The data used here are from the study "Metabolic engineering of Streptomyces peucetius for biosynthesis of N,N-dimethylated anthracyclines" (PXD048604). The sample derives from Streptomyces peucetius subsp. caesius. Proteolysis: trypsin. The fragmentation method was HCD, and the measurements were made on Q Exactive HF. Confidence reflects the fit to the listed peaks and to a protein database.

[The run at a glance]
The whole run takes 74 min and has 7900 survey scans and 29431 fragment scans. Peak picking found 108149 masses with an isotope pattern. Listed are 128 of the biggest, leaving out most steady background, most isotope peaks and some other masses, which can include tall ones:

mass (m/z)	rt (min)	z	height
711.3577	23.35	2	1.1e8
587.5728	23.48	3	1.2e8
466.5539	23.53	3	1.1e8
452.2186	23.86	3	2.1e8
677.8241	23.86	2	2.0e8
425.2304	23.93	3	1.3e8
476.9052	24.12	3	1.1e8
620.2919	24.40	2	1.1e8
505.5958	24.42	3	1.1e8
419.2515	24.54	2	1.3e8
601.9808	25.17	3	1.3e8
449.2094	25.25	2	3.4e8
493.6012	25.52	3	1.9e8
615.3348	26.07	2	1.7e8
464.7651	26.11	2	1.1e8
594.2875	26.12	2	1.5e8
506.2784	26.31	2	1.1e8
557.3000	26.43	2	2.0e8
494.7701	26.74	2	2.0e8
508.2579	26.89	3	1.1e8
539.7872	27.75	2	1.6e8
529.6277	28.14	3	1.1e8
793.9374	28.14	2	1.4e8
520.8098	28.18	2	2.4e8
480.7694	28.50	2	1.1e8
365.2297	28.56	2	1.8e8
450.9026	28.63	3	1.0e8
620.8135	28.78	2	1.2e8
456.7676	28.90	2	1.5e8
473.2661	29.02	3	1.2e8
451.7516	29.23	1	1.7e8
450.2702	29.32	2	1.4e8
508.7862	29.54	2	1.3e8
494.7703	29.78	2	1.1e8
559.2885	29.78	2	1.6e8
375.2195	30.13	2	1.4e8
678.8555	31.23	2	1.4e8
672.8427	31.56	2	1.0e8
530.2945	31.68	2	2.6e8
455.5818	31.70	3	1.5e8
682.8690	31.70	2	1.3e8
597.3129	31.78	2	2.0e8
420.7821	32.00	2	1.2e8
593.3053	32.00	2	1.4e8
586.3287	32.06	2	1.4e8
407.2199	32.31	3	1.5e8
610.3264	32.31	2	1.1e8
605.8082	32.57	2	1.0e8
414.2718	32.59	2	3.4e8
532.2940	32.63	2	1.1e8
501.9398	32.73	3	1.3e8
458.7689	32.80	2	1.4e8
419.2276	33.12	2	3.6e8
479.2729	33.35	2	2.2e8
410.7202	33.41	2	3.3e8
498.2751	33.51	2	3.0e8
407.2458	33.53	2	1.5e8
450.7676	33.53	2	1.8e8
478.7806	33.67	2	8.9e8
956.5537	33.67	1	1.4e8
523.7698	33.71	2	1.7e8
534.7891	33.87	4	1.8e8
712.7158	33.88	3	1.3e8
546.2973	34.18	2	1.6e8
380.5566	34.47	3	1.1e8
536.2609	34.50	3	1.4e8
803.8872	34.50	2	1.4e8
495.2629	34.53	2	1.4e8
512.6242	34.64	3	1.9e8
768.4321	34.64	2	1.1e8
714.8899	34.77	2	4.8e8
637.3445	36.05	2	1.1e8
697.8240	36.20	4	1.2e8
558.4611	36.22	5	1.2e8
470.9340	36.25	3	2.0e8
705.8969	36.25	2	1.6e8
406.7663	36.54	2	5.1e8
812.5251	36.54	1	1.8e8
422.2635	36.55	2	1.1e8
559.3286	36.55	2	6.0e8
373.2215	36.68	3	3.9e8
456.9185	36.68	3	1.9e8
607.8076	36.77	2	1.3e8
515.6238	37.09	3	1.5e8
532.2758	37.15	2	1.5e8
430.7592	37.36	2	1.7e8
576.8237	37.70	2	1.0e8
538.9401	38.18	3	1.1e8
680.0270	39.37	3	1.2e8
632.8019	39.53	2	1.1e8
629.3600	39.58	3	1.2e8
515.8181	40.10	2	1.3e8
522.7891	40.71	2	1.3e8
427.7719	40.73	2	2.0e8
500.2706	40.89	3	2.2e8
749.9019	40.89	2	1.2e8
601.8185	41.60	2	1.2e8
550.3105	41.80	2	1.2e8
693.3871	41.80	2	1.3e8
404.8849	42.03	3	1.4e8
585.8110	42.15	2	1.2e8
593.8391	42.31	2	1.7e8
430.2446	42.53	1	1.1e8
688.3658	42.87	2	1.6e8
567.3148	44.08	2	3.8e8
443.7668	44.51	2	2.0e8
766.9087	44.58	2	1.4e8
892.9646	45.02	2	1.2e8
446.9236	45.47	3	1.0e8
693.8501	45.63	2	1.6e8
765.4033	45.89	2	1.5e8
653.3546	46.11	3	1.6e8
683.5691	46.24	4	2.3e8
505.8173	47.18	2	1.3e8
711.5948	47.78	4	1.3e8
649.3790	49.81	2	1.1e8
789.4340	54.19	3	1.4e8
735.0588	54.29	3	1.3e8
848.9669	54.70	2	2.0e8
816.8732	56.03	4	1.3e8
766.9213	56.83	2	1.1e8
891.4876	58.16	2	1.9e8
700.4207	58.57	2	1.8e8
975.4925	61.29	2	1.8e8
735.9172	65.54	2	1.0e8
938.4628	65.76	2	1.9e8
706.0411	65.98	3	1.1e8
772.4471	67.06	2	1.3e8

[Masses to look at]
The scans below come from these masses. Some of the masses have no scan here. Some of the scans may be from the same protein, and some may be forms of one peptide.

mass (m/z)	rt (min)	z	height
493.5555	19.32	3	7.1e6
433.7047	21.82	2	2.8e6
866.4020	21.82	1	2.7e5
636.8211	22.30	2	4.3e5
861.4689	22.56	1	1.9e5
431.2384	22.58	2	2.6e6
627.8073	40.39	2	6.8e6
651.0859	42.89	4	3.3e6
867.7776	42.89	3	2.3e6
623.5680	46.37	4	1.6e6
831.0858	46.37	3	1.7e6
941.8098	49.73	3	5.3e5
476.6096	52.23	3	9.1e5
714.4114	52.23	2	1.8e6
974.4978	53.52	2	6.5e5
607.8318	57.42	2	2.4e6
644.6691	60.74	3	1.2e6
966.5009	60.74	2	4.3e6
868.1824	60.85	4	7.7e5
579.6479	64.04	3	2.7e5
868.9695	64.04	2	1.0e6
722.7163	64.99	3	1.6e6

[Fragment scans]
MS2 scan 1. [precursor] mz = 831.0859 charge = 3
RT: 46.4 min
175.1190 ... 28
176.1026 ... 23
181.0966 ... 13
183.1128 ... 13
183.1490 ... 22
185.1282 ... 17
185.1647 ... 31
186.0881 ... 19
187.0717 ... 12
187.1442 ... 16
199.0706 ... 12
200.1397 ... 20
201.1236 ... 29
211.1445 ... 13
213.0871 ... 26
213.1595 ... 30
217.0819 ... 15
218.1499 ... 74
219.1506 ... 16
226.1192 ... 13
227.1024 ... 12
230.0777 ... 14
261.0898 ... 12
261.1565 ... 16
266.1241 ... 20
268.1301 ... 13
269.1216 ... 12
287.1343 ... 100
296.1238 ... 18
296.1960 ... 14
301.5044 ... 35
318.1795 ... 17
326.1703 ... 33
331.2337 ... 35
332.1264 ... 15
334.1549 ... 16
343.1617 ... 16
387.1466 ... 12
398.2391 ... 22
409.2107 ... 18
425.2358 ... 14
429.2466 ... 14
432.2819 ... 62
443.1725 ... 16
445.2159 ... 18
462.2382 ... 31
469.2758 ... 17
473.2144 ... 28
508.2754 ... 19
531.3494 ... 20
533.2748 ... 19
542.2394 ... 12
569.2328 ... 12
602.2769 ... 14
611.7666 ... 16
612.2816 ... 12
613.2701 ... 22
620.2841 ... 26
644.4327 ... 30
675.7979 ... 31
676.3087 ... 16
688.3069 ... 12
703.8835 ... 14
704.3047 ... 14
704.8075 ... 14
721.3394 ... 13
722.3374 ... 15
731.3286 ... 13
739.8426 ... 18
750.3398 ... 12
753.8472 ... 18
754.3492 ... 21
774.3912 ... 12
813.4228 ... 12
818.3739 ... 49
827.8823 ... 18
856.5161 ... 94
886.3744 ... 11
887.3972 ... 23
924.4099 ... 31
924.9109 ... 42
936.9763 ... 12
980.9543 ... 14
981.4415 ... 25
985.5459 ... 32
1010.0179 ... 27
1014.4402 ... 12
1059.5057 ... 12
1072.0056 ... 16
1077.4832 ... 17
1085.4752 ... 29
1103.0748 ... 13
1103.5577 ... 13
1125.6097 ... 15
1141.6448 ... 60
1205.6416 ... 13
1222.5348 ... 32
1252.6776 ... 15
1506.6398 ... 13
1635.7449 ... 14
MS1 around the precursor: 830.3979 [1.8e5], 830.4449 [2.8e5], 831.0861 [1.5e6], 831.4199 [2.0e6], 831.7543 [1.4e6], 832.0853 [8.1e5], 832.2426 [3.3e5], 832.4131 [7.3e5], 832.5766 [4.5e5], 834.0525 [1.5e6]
Fragment annotation: y2+ 218.15, y3+ 331.23, y4+ 432.28, y5+ 531.35, y6+ 644.43, y8+ 856.52, y9+ 985.55, y11+ 1141.64, y13++ 703.88, y18++ 1010.02, b3+ 287.13, b4+ 473.21, b5+ 620.28, b7+ 886.37, b8+ 1014.44, b9+ 1085.48, b10+ 1222.53, b10++ 611.77, b11++ 675.80, b12++ 704.30, b13++ 753.85, b14+ 1635.74, b14++ 818.37, b16++ 924.41, b17++ 980.95, y2-H2O+ 200.14, y2-NH3+ 201.12, y12-NH3+ 1252.68, b3-H2O+ 269.12, b5-H2O+ 602.28, b19-H2O++ 1072.01, a4+ 445.22, internal LA 185.13, internal IV-CO 185.16, internal GQ 186.09, internal PD 213.09, internal IV 213.16, internal EP 227.10, internal HQ 266.12, internal VEP 326.17, internal WF 334.15, internal PDIV 425.24, internal FEHQ 542.24, y2+ M+1 219.15, b12++ M+1 704.81, b13++ M+1 754.35, b16++ M+1 924.91
ID: TGQWFEHQAHQGVEPDIVTLAK
Match confidence: 0.99

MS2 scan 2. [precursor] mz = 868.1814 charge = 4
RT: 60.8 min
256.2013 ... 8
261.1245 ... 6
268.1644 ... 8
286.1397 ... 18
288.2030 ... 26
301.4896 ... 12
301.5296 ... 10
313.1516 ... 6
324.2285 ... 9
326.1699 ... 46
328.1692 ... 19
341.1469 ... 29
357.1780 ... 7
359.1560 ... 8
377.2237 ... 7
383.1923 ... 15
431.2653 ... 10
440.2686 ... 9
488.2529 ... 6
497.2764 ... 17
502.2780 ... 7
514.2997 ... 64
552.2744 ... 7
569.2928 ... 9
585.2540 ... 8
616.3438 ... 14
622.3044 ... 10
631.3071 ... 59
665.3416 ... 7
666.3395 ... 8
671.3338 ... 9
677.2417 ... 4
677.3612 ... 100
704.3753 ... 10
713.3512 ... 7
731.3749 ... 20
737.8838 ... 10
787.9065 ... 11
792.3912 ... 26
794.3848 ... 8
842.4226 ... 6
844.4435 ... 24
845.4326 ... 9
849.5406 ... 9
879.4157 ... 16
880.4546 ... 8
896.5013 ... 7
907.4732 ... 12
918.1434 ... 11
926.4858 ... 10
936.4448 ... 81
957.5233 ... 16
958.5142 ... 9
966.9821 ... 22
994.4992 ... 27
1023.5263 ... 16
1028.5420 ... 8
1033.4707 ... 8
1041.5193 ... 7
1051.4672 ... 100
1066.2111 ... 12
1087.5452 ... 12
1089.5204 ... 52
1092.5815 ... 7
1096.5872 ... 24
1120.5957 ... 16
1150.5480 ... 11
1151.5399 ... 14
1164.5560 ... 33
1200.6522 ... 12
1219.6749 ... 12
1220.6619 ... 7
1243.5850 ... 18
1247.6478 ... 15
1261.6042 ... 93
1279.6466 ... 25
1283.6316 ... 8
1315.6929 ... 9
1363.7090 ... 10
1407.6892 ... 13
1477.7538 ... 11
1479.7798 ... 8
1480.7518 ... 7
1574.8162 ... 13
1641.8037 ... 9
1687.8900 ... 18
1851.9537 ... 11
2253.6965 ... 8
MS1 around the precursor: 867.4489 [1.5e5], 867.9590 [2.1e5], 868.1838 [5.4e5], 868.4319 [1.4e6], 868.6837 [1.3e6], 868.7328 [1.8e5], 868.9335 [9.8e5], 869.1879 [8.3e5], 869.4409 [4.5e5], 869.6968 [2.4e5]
Fragment annotation: y2+ 288.20, y4+ 514.30, y5+ 677.36, y6+ 792.39, y7+ 879.42, y8+ 936.44, y9+ 1051.47, y10+ 1164.56, y11+ 1261.60, y11++ 631.31, b4+ 359.16, b6+ 569.29, b11+ 1089.52, b19++ 966.98, b20++ 1023.53, b24+++ 845.43, y4-NH3+ 497.28, y9-H2O+ 1033.47, y11-H2O+ 1243.59, y11-H2O++ 622.30, b4-H2O+ 341.15, internal YP 261.12, internal PLG 268.16, internal LDG 286.14, internal PLD 326.17, internal PMV 328.17, internal PLDG 383.19, internal PLGGY 488.25, internal PLDGSD 585.25, internal PLGGYK 616.34
ID: GATEPLGGYKDPKPMVFSGLYPLDGSDYPELR
Match confidence: 0.90

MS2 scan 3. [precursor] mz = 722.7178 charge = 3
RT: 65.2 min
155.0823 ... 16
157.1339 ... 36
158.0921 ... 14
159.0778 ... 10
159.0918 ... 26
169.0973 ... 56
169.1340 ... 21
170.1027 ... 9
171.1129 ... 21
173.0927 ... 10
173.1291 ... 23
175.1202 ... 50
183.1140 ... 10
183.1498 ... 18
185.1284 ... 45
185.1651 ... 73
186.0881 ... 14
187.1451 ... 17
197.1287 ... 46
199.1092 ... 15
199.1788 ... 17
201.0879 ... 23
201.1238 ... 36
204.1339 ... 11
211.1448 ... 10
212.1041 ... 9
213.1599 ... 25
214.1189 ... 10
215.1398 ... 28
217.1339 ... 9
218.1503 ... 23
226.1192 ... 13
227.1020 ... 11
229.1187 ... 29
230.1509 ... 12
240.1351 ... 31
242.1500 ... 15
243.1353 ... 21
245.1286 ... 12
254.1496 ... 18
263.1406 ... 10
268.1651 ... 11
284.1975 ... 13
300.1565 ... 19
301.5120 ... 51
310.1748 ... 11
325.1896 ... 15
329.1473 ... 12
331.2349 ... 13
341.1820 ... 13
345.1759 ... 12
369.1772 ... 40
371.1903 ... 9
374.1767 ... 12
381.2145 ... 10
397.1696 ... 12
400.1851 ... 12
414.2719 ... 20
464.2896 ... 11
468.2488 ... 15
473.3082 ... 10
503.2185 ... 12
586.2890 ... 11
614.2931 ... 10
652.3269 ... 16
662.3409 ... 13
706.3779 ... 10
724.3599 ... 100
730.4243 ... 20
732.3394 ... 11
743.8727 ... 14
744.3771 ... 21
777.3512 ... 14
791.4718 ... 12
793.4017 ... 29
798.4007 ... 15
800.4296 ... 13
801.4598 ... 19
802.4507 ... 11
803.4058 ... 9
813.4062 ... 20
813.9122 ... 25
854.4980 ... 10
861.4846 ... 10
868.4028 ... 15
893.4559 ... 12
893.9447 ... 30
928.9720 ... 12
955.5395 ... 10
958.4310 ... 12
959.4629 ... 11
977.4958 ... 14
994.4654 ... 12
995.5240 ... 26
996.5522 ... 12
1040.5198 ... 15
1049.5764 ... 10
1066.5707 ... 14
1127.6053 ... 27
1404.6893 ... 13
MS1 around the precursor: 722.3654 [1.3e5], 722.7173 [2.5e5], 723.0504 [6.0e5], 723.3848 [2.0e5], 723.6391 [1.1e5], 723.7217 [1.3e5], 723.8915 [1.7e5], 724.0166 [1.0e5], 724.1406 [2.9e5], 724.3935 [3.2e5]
Fragment annotation: y2+ 218.15, y3+ 331.23, y5+ 473.31, y7+ 730.42, y8+ 801.46, y9+ 995.52, y10+ 1066.57, y12++ 662.34, y13++ 743.87, y14++ 793.40, y16++ 893.46, y17++ 928.97, y18++ 977.50, b2+ 213.16, y2-NH3+ 201.12, a2+ 185.17, immonium W 159.09, y13++ M+1 744.38
ID: IVPAAEVYEQAH[Carbamidomethyl]AWAAALAK
Match confidence: 0.85
Other candidates: none of these 0.15

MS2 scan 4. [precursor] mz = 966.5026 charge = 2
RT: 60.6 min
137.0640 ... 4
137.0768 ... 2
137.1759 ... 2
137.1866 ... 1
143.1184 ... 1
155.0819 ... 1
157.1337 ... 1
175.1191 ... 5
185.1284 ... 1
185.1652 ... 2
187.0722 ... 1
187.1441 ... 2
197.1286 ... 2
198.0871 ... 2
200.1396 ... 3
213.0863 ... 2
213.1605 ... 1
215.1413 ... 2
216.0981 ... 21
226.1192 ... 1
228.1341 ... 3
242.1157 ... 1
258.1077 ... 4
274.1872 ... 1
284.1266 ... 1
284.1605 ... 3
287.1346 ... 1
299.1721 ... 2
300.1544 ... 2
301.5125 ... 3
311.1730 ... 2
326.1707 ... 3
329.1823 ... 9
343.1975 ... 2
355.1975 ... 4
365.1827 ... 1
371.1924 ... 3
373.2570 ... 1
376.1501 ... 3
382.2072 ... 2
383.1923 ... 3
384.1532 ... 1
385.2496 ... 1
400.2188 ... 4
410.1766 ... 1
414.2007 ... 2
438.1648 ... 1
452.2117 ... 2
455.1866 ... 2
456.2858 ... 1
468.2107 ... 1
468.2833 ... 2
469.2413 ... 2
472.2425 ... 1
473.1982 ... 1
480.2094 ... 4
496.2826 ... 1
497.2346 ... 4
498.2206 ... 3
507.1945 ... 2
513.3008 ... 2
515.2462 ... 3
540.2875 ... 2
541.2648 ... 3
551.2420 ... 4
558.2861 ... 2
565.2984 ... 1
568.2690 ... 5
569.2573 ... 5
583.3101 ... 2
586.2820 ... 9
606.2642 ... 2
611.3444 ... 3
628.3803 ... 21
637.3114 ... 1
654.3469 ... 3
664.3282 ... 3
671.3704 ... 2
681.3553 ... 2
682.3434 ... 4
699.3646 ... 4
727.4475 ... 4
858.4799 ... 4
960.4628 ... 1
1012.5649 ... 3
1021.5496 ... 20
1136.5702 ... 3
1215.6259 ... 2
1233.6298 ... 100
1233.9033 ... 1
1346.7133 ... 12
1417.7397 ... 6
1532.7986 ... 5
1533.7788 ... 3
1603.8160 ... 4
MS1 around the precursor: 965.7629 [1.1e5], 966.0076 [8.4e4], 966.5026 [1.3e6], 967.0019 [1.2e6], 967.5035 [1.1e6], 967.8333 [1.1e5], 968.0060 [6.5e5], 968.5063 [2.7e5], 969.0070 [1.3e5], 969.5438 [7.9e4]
Fragment annotation: y1+ 175.12, y2+ 274.19, y3+ 373.26, y6+ 628.38, y7+ 727.45, y8+ 858.48, y9+ 1021.55, y10+ 1136.57, y11+ 1233.63, y12+ 1346.71, y13+ 1417.74, y15+ 1603.82, b2+ 216.10, b3+ 329.18, b4+ 400.22, b5+ 515.25, b6+ 586.28, b7+ 699.36, y11-H2O+ 1215.63, b2-H2O+ 198.09, b3-H2O+ 311.17, b4-H2O+ 382.21, b4-NH3+ 383.19, b5-H2O+ 497.23, b5-NH3+ 498.22, b6-H2O+ 568.27, b6-NH3+ 569.26, b7-H2O+ 681.36, b7-NH3+ 682.34, a6+ 558.29, a7+ 671.37, internal IA-CO 157.13, internal IA 185.13, internal AD 187.07, internal VP 197.13, internal NI-CO 200.14, internal PD 213.09, internal NI 228.13, internal ADA 258.11, internal VPS 284.16, internal NIA 299.17, internal IAD 300.15, internal LPD 326.17, internal VPSA 355.20, internal IADA 371.19, internal PDY 376.15, internal NIAD 414.20, internal PDYM 507.19
ID: TNIADALPDYMVPSAVVR
Match confidence: 0.99

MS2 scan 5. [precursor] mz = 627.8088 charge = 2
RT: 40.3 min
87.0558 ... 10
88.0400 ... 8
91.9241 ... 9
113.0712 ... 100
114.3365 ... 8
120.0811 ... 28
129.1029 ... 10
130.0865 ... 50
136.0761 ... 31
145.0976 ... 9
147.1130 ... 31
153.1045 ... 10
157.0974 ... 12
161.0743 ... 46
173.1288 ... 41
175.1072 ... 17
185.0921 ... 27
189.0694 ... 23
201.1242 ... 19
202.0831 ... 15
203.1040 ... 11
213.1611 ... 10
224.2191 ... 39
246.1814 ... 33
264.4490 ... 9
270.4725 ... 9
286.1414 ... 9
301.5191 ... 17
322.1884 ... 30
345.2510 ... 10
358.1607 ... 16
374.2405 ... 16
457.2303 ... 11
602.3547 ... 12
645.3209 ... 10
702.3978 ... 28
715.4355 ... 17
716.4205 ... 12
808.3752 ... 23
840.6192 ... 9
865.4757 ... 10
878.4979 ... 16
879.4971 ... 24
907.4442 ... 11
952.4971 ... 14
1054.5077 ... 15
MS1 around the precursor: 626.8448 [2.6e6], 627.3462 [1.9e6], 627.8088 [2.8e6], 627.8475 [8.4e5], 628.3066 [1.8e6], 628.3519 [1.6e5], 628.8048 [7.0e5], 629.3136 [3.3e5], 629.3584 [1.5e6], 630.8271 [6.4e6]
Fragment annotation: y1+ 147.11, y2+ 246.18, y3+ 345.25, y6+ 702.40, y7+ 865.48, y8+ 952.50, b2+ 189.07, y1-H2O+ 129.10, y1-NH3+ 130.09, a2+ 161.07, internal DEL 358.16, internal DELV 457.23, immonium N 87.06, immonium D 88.04, immonium Y 136.08
ID: GMNSYDELVVK
Match confidence: 0.99
From: ESAT-6-like protein (OGH68_27075, A0ABY6IF03)
Probably mixed in: TTTAYLVEGGLK [z=2] - b2+ 203.10, y4+ 374.24, y6+ 602.35, y7+ 715.44, y8+ 878.50

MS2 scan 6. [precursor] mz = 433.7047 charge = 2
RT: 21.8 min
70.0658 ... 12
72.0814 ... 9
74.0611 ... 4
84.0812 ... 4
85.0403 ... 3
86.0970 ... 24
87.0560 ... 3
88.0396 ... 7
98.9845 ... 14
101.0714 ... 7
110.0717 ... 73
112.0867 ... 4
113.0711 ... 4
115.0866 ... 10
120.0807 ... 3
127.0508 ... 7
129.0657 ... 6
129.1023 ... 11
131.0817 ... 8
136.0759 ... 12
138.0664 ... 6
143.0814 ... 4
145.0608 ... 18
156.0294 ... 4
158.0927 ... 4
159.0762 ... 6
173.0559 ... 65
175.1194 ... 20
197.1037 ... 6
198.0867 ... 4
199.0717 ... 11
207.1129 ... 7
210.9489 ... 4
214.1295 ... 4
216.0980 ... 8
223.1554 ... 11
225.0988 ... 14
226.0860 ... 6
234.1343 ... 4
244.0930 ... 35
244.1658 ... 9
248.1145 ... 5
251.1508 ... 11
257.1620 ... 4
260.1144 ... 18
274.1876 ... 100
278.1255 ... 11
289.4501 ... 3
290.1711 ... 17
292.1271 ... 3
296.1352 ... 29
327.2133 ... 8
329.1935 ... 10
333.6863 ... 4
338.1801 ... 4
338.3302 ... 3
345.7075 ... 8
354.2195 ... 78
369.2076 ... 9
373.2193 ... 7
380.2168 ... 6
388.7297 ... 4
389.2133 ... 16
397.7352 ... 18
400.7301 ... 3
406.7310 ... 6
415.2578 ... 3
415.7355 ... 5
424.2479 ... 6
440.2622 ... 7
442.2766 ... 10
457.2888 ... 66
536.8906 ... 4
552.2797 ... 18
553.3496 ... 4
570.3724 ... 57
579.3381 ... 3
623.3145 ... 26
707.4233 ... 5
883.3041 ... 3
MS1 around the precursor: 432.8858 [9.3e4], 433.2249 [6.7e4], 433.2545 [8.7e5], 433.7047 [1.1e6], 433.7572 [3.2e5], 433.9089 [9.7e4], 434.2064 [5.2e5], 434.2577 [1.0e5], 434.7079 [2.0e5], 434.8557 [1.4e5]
Fragment annotation: y1+ 175.12, y2+ 274.19, y3+ 389.21, y4+ 552.28, y5+ 623.31, b2+ 173.06, b3+ 244.09, y1-NH3+ 158.09, y2-NH3+ 257.16, a1+ 88.04, a2+ 145.06, a3+ 216.10, immonium V 72.08, immonium R-NH3 112.09, immonium Y 136.08
ID: DGAAYDVR
Match confidence: 0.99

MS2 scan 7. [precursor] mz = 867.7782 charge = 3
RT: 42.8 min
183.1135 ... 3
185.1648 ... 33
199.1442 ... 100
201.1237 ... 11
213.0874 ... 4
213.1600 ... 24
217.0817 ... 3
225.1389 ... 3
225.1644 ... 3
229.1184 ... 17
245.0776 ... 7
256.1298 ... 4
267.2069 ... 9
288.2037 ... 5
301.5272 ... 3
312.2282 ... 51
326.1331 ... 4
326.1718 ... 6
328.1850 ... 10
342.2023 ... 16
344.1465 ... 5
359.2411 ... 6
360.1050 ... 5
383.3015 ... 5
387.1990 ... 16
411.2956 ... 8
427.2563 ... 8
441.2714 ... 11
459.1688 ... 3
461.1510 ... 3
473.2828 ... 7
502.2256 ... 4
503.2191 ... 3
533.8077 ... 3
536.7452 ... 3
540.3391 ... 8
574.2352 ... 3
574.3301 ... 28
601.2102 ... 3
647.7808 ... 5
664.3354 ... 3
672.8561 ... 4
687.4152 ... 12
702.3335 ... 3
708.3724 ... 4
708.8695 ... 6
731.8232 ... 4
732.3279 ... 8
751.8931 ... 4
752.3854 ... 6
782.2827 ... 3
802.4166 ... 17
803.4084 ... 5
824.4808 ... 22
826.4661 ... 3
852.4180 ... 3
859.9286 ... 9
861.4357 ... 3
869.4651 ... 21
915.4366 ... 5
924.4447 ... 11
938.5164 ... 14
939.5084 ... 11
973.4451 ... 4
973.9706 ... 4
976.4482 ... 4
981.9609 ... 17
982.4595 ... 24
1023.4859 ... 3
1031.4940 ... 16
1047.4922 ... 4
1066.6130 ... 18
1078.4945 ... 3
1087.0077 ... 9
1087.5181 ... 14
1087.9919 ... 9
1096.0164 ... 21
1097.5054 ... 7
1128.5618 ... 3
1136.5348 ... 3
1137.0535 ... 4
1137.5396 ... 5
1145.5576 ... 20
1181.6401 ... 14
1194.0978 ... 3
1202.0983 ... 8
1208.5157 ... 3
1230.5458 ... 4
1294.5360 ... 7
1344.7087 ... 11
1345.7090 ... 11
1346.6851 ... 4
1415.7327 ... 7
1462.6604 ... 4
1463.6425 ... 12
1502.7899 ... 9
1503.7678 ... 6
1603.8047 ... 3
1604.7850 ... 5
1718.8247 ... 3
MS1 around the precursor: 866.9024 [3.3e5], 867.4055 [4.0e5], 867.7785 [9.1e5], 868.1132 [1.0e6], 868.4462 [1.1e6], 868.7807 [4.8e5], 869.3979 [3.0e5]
Fragment annotation: y2+ 288.20, y3+ 359.24, y4+ 473.28, y5+ 574.33, y6+ 687.42, y7+ 824.48, y8+ 938.52, y9+ 1066.61, y9++ 533.81, y10+ 1181.64, y11+ 1344.71, y11++ 672.86, y12+ 1415.73, y12++ 708.37, y13+ 1502.79, y13++ 751.89, y14+ 1603.80, y14++ 802.42, y15+ 1718.82, y15++ 859.93, y16++ 924.44, y17++ 981.96, y18++ 1031.49, y19++ 1096.02, y20++ 1145.56, y21++ 1202.10, b2+ 199.14, b3+ 312.23, b4+ 411.30, b5+ 540.34, y11-NH3++ 664.34, y16-H2O++ 915.44, y17-NH3++ 973.45, y19-H2O++ 1087.01, y19-NH3++ 1087.52, y20-H2O++ 1136.53, y20-NH3++ 1137.05, a4+ 383.30, internal VI-CO 185.16, internal VE-CO 201.12, internal VI 213.16, internal DT 217.08, internal VE 229.12, internal DE 245.08, internal EVD-H2O 326.13, internal VEV 328.19, internal IVE 342.20, internal EVD 344.15, internal DED 360.11, internal VIVE 441.27, internal VDED 459.17, internal DEDT 461.15, y12++ M+1 708.87, y17++ M+1 982.46, y11+ M+1 1345.71
ID: VVIVEVDEDTSAYDKNHITNAIR
Match confidence: 0.99

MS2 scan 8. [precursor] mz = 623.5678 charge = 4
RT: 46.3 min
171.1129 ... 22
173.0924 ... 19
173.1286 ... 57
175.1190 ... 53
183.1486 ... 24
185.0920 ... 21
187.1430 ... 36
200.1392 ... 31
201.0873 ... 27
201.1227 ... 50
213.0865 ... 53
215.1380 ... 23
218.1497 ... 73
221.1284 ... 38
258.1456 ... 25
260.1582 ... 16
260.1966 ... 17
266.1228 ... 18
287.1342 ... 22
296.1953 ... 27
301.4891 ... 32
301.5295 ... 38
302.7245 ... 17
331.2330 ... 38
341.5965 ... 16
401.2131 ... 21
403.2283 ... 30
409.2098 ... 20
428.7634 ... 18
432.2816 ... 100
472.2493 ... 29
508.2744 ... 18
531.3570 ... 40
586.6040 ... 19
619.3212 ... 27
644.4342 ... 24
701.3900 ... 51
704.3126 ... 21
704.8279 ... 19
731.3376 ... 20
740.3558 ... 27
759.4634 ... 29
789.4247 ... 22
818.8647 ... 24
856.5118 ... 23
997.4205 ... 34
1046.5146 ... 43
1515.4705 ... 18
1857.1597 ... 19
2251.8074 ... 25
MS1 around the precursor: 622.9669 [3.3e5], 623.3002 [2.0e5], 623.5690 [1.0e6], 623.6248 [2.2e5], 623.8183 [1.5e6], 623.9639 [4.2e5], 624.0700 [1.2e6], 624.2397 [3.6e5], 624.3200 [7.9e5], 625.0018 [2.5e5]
The same neutral mass as scan 1, in a different charge state and at about the same time. Shared peaks include scan 1's b3+, b12++, y2+, y3+, y4+, y5+, y6+ and y8+.
Fragment annotation: y2+ 218.15, y3+ 331.23, y4+ 432.28, y5+ 531.36, y6+ 644.43, y7+ 759.46, y8+ 856.51, y8++ 428.76, b3+ 287.13, b12++ 704.31, y2-H2O+ 200.14, y2-NH3+ 201.12, b8-NH3+ 997.42
ID: TGQWFEHQAHQGVEPDIVTLAK
Match confidence: 0.90

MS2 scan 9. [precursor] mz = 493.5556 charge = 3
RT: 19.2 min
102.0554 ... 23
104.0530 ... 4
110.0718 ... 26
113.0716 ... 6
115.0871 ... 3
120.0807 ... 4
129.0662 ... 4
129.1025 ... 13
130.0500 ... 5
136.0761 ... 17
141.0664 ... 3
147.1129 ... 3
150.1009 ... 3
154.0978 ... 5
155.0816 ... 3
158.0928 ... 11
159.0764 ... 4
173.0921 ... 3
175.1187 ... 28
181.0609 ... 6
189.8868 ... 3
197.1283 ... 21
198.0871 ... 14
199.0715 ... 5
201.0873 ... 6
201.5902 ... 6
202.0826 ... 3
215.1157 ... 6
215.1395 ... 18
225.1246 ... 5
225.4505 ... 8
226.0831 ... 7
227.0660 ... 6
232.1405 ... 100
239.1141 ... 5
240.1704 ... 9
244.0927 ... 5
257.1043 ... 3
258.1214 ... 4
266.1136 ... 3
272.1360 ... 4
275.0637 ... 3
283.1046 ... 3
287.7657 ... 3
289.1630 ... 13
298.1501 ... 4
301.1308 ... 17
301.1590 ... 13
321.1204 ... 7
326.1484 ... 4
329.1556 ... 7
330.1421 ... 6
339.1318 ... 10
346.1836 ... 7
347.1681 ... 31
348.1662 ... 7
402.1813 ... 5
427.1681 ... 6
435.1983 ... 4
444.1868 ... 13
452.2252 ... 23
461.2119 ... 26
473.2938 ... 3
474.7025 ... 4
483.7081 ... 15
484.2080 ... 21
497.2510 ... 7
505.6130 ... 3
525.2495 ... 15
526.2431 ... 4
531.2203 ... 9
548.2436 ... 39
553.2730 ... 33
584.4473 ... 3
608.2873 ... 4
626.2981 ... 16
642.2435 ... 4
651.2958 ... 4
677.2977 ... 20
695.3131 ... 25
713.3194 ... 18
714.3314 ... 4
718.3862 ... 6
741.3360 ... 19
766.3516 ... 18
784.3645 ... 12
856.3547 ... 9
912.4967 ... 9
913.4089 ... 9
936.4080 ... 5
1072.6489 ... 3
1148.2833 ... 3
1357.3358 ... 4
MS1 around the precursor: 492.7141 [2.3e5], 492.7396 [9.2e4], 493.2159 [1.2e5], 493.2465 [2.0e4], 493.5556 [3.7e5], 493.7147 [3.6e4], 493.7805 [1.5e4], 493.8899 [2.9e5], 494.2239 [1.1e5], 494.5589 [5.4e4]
Fragment annotation: no assignments
ID: no confident match

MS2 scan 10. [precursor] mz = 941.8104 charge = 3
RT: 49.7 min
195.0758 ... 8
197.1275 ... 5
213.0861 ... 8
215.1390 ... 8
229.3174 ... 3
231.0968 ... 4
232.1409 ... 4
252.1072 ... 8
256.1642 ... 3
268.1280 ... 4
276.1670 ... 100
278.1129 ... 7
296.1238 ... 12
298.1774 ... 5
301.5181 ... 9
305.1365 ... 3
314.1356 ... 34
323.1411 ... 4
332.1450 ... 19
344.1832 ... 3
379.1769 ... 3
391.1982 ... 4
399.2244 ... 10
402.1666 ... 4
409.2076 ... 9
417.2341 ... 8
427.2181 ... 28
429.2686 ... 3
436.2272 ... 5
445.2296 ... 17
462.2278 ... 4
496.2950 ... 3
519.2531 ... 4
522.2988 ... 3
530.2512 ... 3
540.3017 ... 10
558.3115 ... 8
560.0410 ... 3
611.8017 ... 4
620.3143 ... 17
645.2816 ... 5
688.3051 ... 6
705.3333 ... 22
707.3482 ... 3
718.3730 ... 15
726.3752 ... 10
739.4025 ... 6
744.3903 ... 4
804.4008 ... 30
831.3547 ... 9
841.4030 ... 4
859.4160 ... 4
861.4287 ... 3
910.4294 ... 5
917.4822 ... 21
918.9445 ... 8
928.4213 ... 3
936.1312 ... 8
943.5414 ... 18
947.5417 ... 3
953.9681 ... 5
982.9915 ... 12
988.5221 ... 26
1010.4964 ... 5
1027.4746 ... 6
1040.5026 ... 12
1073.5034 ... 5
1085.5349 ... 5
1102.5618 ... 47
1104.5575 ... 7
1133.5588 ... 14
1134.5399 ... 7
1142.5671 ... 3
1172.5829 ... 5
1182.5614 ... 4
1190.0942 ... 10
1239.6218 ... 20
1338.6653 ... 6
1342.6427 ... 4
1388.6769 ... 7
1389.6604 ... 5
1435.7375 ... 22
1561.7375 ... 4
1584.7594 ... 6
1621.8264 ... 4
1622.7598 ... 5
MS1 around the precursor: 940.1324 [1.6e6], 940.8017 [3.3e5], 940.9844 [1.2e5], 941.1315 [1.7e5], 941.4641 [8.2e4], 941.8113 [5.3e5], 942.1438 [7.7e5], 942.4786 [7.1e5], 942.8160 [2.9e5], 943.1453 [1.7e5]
Fragment annotation: y2+ 276.17, y3+ 391.20, y4+ 519.25, y5+ 705.33, y6+ 804.40, y7+ 917.48, y8+ 988.52, y9+ 1102.56, y10+ 1239.62, y10++ 620.31, y12+ 1435.74, y12++ 718.37, y14+ 1621.83, y16++ 918.94, y17++ 982.99, y18++ 1040.50, y19++ 1133.56, y20++ 1190.09, b2+ 231.10, b3+ 332.15, b4+ 445.23, b5+ 558.31, b6+ 744.39, b7+ 859.42, b12+ 1388.68, b15++ 861.43, b17++ 953.97, b18++ 1010.50, y5-NH3+ 688.31, y9-NH3+ 1085.53, y10-NH3++ 611.80, y16-NH3++ 910.43, b2-H2O+ 213.09, b3-H2O+ 314.14, b4-H2O+ 427.22, b5-H2O+ 540.30, b6-H2O+ 726.38, b7-H2O+ 841.40, a4+ 417.23, parent-NH3+++ 936.13, internal PV 197.13, internal TL 215.14, internal HN 252.11, internal TTLL 429.27, internal HNAI 436.23
ID: ETTLLWDKNTGEPVHNAIVWQDTR
Match confidence: 0.70
Other candidates: ETTLLWDKNTGEPVHNALVWQDTR 0.25
I/L variants: identical fragment masses.
From: Glycerol kinase (glpK, A0ABY6I5T2)

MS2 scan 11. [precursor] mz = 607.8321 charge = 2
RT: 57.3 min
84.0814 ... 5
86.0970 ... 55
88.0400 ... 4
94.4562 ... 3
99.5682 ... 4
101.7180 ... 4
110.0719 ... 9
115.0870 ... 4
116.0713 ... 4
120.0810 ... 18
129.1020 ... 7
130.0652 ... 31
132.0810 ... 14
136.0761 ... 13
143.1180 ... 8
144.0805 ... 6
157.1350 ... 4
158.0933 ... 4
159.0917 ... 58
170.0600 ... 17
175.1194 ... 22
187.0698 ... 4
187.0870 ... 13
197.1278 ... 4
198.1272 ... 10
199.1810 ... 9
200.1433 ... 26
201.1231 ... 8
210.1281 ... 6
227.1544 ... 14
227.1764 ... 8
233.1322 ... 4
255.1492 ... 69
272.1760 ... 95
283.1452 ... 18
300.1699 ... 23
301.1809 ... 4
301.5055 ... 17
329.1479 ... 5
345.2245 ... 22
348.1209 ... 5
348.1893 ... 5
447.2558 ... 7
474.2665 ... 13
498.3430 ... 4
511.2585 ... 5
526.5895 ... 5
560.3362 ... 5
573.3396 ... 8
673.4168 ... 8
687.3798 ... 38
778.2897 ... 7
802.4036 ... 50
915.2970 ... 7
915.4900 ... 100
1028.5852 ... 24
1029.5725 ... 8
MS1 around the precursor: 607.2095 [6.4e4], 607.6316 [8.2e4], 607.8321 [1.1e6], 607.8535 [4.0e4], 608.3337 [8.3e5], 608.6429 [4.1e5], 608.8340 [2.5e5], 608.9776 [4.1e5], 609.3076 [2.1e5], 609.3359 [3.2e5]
Fragment annotation: y1+ 175.12, y3+ 345.22, y4+ 474.27, y5+ 573.34, y6+ 687.38, y7+ 802.40, y8+ 915.49, y9+ 1028.59, b2+ 300.17, y1-NH3+ 158.09, a2+ 272.18, internal EG 187.07, internal LL-CO 199.18, internal LL 227.18, internal DNV 329.15, immonium L/I 86.10, immonium D 88.04, immonium W 159.09
ID: WLLDNVEGLR
Match confidence: 0.99
From: Glycerol kinase (glpK, A0ABY6I5T2)

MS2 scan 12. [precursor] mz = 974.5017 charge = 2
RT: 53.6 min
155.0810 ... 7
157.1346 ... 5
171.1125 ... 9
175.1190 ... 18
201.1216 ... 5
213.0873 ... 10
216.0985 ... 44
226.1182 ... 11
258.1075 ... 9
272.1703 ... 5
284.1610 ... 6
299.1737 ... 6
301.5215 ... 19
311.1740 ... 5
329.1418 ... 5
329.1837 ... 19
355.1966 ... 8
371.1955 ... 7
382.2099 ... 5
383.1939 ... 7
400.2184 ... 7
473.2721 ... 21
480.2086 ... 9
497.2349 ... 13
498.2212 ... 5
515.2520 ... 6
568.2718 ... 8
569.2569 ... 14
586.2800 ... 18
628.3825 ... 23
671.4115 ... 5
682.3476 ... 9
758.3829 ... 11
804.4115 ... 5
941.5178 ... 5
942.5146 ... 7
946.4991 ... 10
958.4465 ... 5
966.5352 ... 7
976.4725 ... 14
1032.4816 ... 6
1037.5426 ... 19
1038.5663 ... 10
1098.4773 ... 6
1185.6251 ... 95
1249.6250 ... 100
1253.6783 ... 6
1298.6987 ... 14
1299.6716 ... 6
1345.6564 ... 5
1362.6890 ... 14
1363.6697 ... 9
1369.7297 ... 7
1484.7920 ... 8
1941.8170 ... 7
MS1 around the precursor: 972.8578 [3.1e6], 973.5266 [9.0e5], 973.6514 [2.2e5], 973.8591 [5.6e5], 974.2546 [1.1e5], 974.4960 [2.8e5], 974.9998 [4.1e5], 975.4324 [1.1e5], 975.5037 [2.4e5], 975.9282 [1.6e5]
Compared with scan 4, the neutral mass is about 16.00 Da heavier. The peaks in common include that scan's b2+, b3+, b4+, b5+, b6+, y1+ and y6+. Moved by the same mass: that scan's y9+ to 1037.54, y11+ to 1249.63, y12+ to 1362.69.
Fragment annotation: y1+ 175.12, y6+ 628.38, y9+ 1037.54, y11+ 1249.63, y12+ 1362.69, b2+ 216.10, b3+ 329.18, b4+ 400.22, b5+ 515.25, b6+ 586.28, y11-CH4SO+ 1185.63, y12-NH3+ 1345.66, b3-H2O+ 311.17, b4-H2O+ 382.21, b4-NH3+ 383.19, b5-H2O+ 497.23, b5-NH3+ 498.22, b6-H2O+ 568.27, b6-NH3+ 569.26, b7-NH3+ 682.35, internal AV 171.11, internal PD 213.09, internal ADA 258.11, internal VPS 284.16, internal NIA 299.17, internal VPSA 355.20, internal IADA 371.20
ID: TNIADALPDYM[Oxidation]VPSAVVR
Match confidence: 0.99

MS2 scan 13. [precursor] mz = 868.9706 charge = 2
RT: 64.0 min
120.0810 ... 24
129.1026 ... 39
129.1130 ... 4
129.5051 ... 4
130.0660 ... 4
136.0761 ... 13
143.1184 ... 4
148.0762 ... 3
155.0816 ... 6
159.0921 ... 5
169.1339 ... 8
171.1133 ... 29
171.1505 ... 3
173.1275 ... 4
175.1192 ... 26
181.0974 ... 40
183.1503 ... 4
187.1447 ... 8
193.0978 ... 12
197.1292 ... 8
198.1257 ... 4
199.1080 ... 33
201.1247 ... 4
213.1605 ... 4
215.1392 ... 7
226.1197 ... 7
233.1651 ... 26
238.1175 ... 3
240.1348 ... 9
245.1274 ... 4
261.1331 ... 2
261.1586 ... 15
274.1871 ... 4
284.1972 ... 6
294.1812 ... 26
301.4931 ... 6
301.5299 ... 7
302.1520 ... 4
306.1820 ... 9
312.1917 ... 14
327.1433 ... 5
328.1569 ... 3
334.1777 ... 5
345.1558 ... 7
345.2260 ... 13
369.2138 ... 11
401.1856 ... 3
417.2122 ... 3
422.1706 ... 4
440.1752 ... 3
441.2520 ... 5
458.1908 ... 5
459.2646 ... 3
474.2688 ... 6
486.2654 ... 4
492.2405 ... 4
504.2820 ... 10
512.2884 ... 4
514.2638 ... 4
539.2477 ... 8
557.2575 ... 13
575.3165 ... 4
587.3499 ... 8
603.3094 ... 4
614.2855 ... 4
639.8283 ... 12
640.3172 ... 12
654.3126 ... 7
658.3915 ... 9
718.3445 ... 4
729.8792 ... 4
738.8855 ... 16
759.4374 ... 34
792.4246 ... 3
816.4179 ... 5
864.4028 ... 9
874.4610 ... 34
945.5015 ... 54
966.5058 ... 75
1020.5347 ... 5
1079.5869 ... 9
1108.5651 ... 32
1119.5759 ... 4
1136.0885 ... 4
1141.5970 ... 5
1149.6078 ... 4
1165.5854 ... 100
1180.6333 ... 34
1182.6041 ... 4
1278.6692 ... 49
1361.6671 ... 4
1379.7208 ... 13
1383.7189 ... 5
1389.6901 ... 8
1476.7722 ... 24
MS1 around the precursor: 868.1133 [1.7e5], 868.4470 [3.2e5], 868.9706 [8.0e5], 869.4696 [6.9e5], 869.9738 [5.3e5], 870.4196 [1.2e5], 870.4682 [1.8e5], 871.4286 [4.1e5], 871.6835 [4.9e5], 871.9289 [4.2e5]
Fragment annotation: y1+ 175.12, y2+ 274.19, y3+ 345.23, y4+ 474.27, y5+ 587.35, y6+ 658.39, y7+ 759.44, y8+ 874.46, y9+ 945.50, y10+ 1108.57, y11+ 1165.59, y12+ 1278.67, y13+ 1379.72, y14+ 1476.77, y14++ 738.89, b2+ 261.16, b4+ 459.26, b7+ 792.42, y14-H2O++ 729.88, b4-H2O+ 441.25, a2+ 233.17, internal LG-CO 143.12, internal LG 171.11, internal PT-H2O 181.10, internal TL-CO 187.14, internal TL-H2O 197.13, internal PT 199.11, internal TL 215.14, internal FP 245.13, internal PTL-H2O 294.18, internal PTL 312.19, internal LGY 334.18, internal PTLG 369.21, immonium F 120.08, immonium R 129.11, immonium Y 136.08
ID: LFPTLGYADTALEAVR
Match confidence: 0.99

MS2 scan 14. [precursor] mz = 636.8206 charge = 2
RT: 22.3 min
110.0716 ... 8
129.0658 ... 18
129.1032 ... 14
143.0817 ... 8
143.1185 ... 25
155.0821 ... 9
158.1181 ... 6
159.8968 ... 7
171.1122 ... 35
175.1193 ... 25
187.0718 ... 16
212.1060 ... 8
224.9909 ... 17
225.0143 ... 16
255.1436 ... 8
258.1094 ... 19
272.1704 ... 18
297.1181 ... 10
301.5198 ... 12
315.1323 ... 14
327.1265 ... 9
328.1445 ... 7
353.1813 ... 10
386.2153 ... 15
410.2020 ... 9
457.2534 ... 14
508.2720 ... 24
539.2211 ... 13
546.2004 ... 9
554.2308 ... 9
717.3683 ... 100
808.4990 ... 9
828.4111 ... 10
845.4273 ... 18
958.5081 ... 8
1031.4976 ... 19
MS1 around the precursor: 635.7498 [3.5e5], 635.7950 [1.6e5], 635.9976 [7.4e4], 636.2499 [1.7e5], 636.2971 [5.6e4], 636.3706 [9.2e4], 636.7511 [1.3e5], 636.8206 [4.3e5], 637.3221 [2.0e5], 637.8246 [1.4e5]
Fragment annotation: y1+ 175.12, y2+ 272.17, y3+ 386.22, y4+ 457.25, y6+ 717.37, y7+ 845.43, y9+ 1031.50, b2+ 171.11, y2-NH3+ 255.14, b5-H2O+ 410.20, a2+ 143.12, internal AG 129.07, internal AA 143.08, internal GE 187.07, internal EQ 258.11, internal GEQ-H2O 297.12, internal GEQ 315.13
ID: VAAGEQPYANPR
Match confidence: 0.99

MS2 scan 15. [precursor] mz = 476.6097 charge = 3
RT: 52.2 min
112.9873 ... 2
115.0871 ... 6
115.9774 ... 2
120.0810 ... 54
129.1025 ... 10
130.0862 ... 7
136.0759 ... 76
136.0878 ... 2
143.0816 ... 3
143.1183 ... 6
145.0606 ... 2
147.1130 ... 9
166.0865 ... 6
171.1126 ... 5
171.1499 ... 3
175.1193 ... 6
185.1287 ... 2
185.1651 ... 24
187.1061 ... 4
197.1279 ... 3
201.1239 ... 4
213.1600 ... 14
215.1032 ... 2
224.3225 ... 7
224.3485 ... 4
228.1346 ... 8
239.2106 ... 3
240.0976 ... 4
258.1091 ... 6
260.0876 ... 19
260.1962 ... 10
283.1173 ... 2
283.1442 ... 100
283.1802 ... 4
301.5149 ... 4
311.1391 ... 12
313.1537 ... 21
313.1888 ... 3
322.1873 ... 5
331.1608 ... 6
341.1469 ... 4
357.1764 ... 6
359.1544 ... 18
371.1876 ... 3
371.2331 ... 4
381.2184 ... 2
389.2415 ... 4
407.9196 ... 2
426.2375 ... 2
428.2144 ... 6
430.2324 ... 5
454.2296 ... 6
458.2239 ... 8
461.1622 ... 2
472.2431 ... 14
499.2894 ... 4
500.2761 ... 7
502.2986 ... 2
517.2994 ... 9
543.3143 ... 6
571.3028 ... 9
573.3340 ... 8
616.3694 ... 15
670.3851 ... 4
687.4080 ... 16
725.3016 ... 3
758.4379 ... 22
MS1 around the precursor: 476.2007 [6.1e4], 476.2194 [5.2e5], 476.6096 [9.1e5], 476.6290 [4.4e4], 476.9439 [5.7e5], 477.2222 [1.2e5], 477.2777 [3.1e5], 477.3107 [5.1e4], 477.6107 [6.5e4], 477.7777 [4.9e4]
Fragment annotation: y1+ 147.11, y2+ 260.20, y3+ 389.24, y4+ 517.30, y5+ 616.37, y6+ 687.41, y7+ 758.44, b2+ 213.16, b5+ 472.24, b6+ 571.30, b7+ 670.39, y1-H2O+ 129.10, y1-NH3+ 130.09, y3-H2O+ 371.23, y4-H2O+ 499.29, y4-NH3+ 500.28, b5-H2O+ 454.23, a2+ 185.17, a6+ 543.31, internal SGD 260.09, internal VQE 357.18, internal VSGD 359.15, internal AVQE 428.21
ID: IVSGDVVAAVQELK
Match confidence: 0.99

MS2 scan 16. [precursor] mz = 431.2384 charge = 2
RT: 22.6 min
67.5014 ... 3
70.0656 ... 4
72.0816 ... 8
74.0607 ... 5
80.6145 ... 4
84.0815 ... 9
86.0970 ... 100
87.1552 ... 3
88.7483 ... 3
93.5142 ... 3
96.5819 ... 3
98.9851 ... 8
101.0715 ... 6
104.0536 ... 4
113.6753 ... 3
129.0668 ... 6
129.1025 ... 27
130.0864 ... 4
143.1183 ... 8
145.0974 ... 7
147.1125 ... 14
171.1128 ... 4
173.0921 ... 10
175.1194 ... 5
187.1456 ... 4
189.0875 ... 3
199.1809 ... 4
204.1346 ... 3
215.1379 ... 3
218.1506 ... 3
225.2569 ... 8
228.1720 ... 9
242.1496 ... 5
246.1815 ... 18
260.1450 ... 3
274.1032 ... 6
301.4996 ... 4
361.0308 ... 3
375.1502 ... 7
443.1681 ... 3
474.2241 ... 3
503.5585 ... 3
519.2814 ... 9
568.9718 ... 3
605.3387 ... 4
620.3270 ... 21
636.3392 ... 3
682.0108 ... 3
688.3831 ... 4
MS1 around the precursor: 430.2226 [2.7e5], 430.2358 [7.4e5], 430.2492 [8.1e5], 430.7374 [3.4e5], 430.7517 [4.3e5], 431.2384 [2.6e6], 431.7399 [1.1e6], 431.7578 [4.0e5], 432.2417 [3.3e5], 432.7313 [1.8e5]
Fragment annotation: y1+ 147.11, y2+ 246.18, y5+ 519.28, y5++ 260.15, y6+ 620.33, b2+ 129.07, b3+ 242.15, y1-H2O+ 129.10, y1-NH3+ 130.09, y2-H2O+ 228.17, a2+ 101.07, internal GI-CO 143.12, internal GI 171.11, internal IT-CO 187.15, internal TS 189.09, internal IT 215.14, internal SAD 274.10, internal TSAD 375.15, immonium V 72.08, immonium T 74.06, immonium K-NH3 84.08, immonium L/I 86.10
ID: AGITSADVK
Match confidence: 0.98
From: Glycerol kinase (glpK, A0ABY6I5T2)

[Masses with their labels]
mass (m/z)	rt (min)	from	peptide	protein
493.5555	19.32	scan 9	not assigned	-
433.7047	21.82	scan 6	DGAAYDVR	-
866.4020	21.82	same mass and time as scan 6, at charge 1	DGAAYDVR	-
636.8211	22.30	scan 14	VAAGEQPYANPR	-
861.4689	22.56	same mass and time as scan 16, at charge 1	AGITSADVK	glpK
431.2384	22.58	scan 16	AGITSADVK	glpK
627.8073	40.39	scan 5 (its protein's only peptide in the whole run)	GMNSYDELVVK	ESAT-6-like protein (A0ABY6IF03) (rests on one peptide)
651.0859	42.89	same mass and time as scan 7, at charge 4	VVIVEVDEDTSAYDKNHITNAIR	-
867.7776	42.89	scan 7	VVIVEVDEDTSAYDKNHITNAIR	-
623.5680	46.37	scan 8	TGQWFEHQAHQGVEPDIVTLAK	-
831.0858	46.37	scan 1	TGQWFEHQAHQGVEPDIVTLAK	-
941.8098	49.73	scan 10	ETTLLWDKNTGEPVHNAIVWQDTR (I or L uncertain)	glpK
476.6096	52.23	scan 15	IVSGDVVAAVQELK	-
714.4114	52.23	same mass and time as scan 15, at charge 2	IVSGDVVAAVQELK	-
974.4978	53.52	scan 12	TNIADALPDYM[Oxidation]VPSAVVR	-
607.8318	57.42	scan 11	WLLDNVEGLR	glpK
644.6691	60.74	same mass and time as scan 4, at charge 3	TNIADALPDYMVPSAVVR	-
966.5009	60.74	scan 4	TNIADALPDYMVPSAVVR	-
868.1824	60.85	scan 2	GATEPLGGYKDPKPMVFSGLYPLDGSDYPELR	-
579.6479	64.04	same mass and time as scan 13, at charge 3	LFPTLGYADTALEAVR	-
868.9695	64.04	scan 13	LFPTLGYADTALEAVR	-
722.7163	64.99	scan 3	IVPAAEVYEQAH[Carbamidomethyl]AWAAALAK	-

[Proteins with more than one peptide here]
- Scans 10, 11 and 16: 3 peptides of Glycerol kinase (glpK, A0ABY6I5T2). These scans cover residues 72-80, 89-112 and 148-157 of its 508 residues.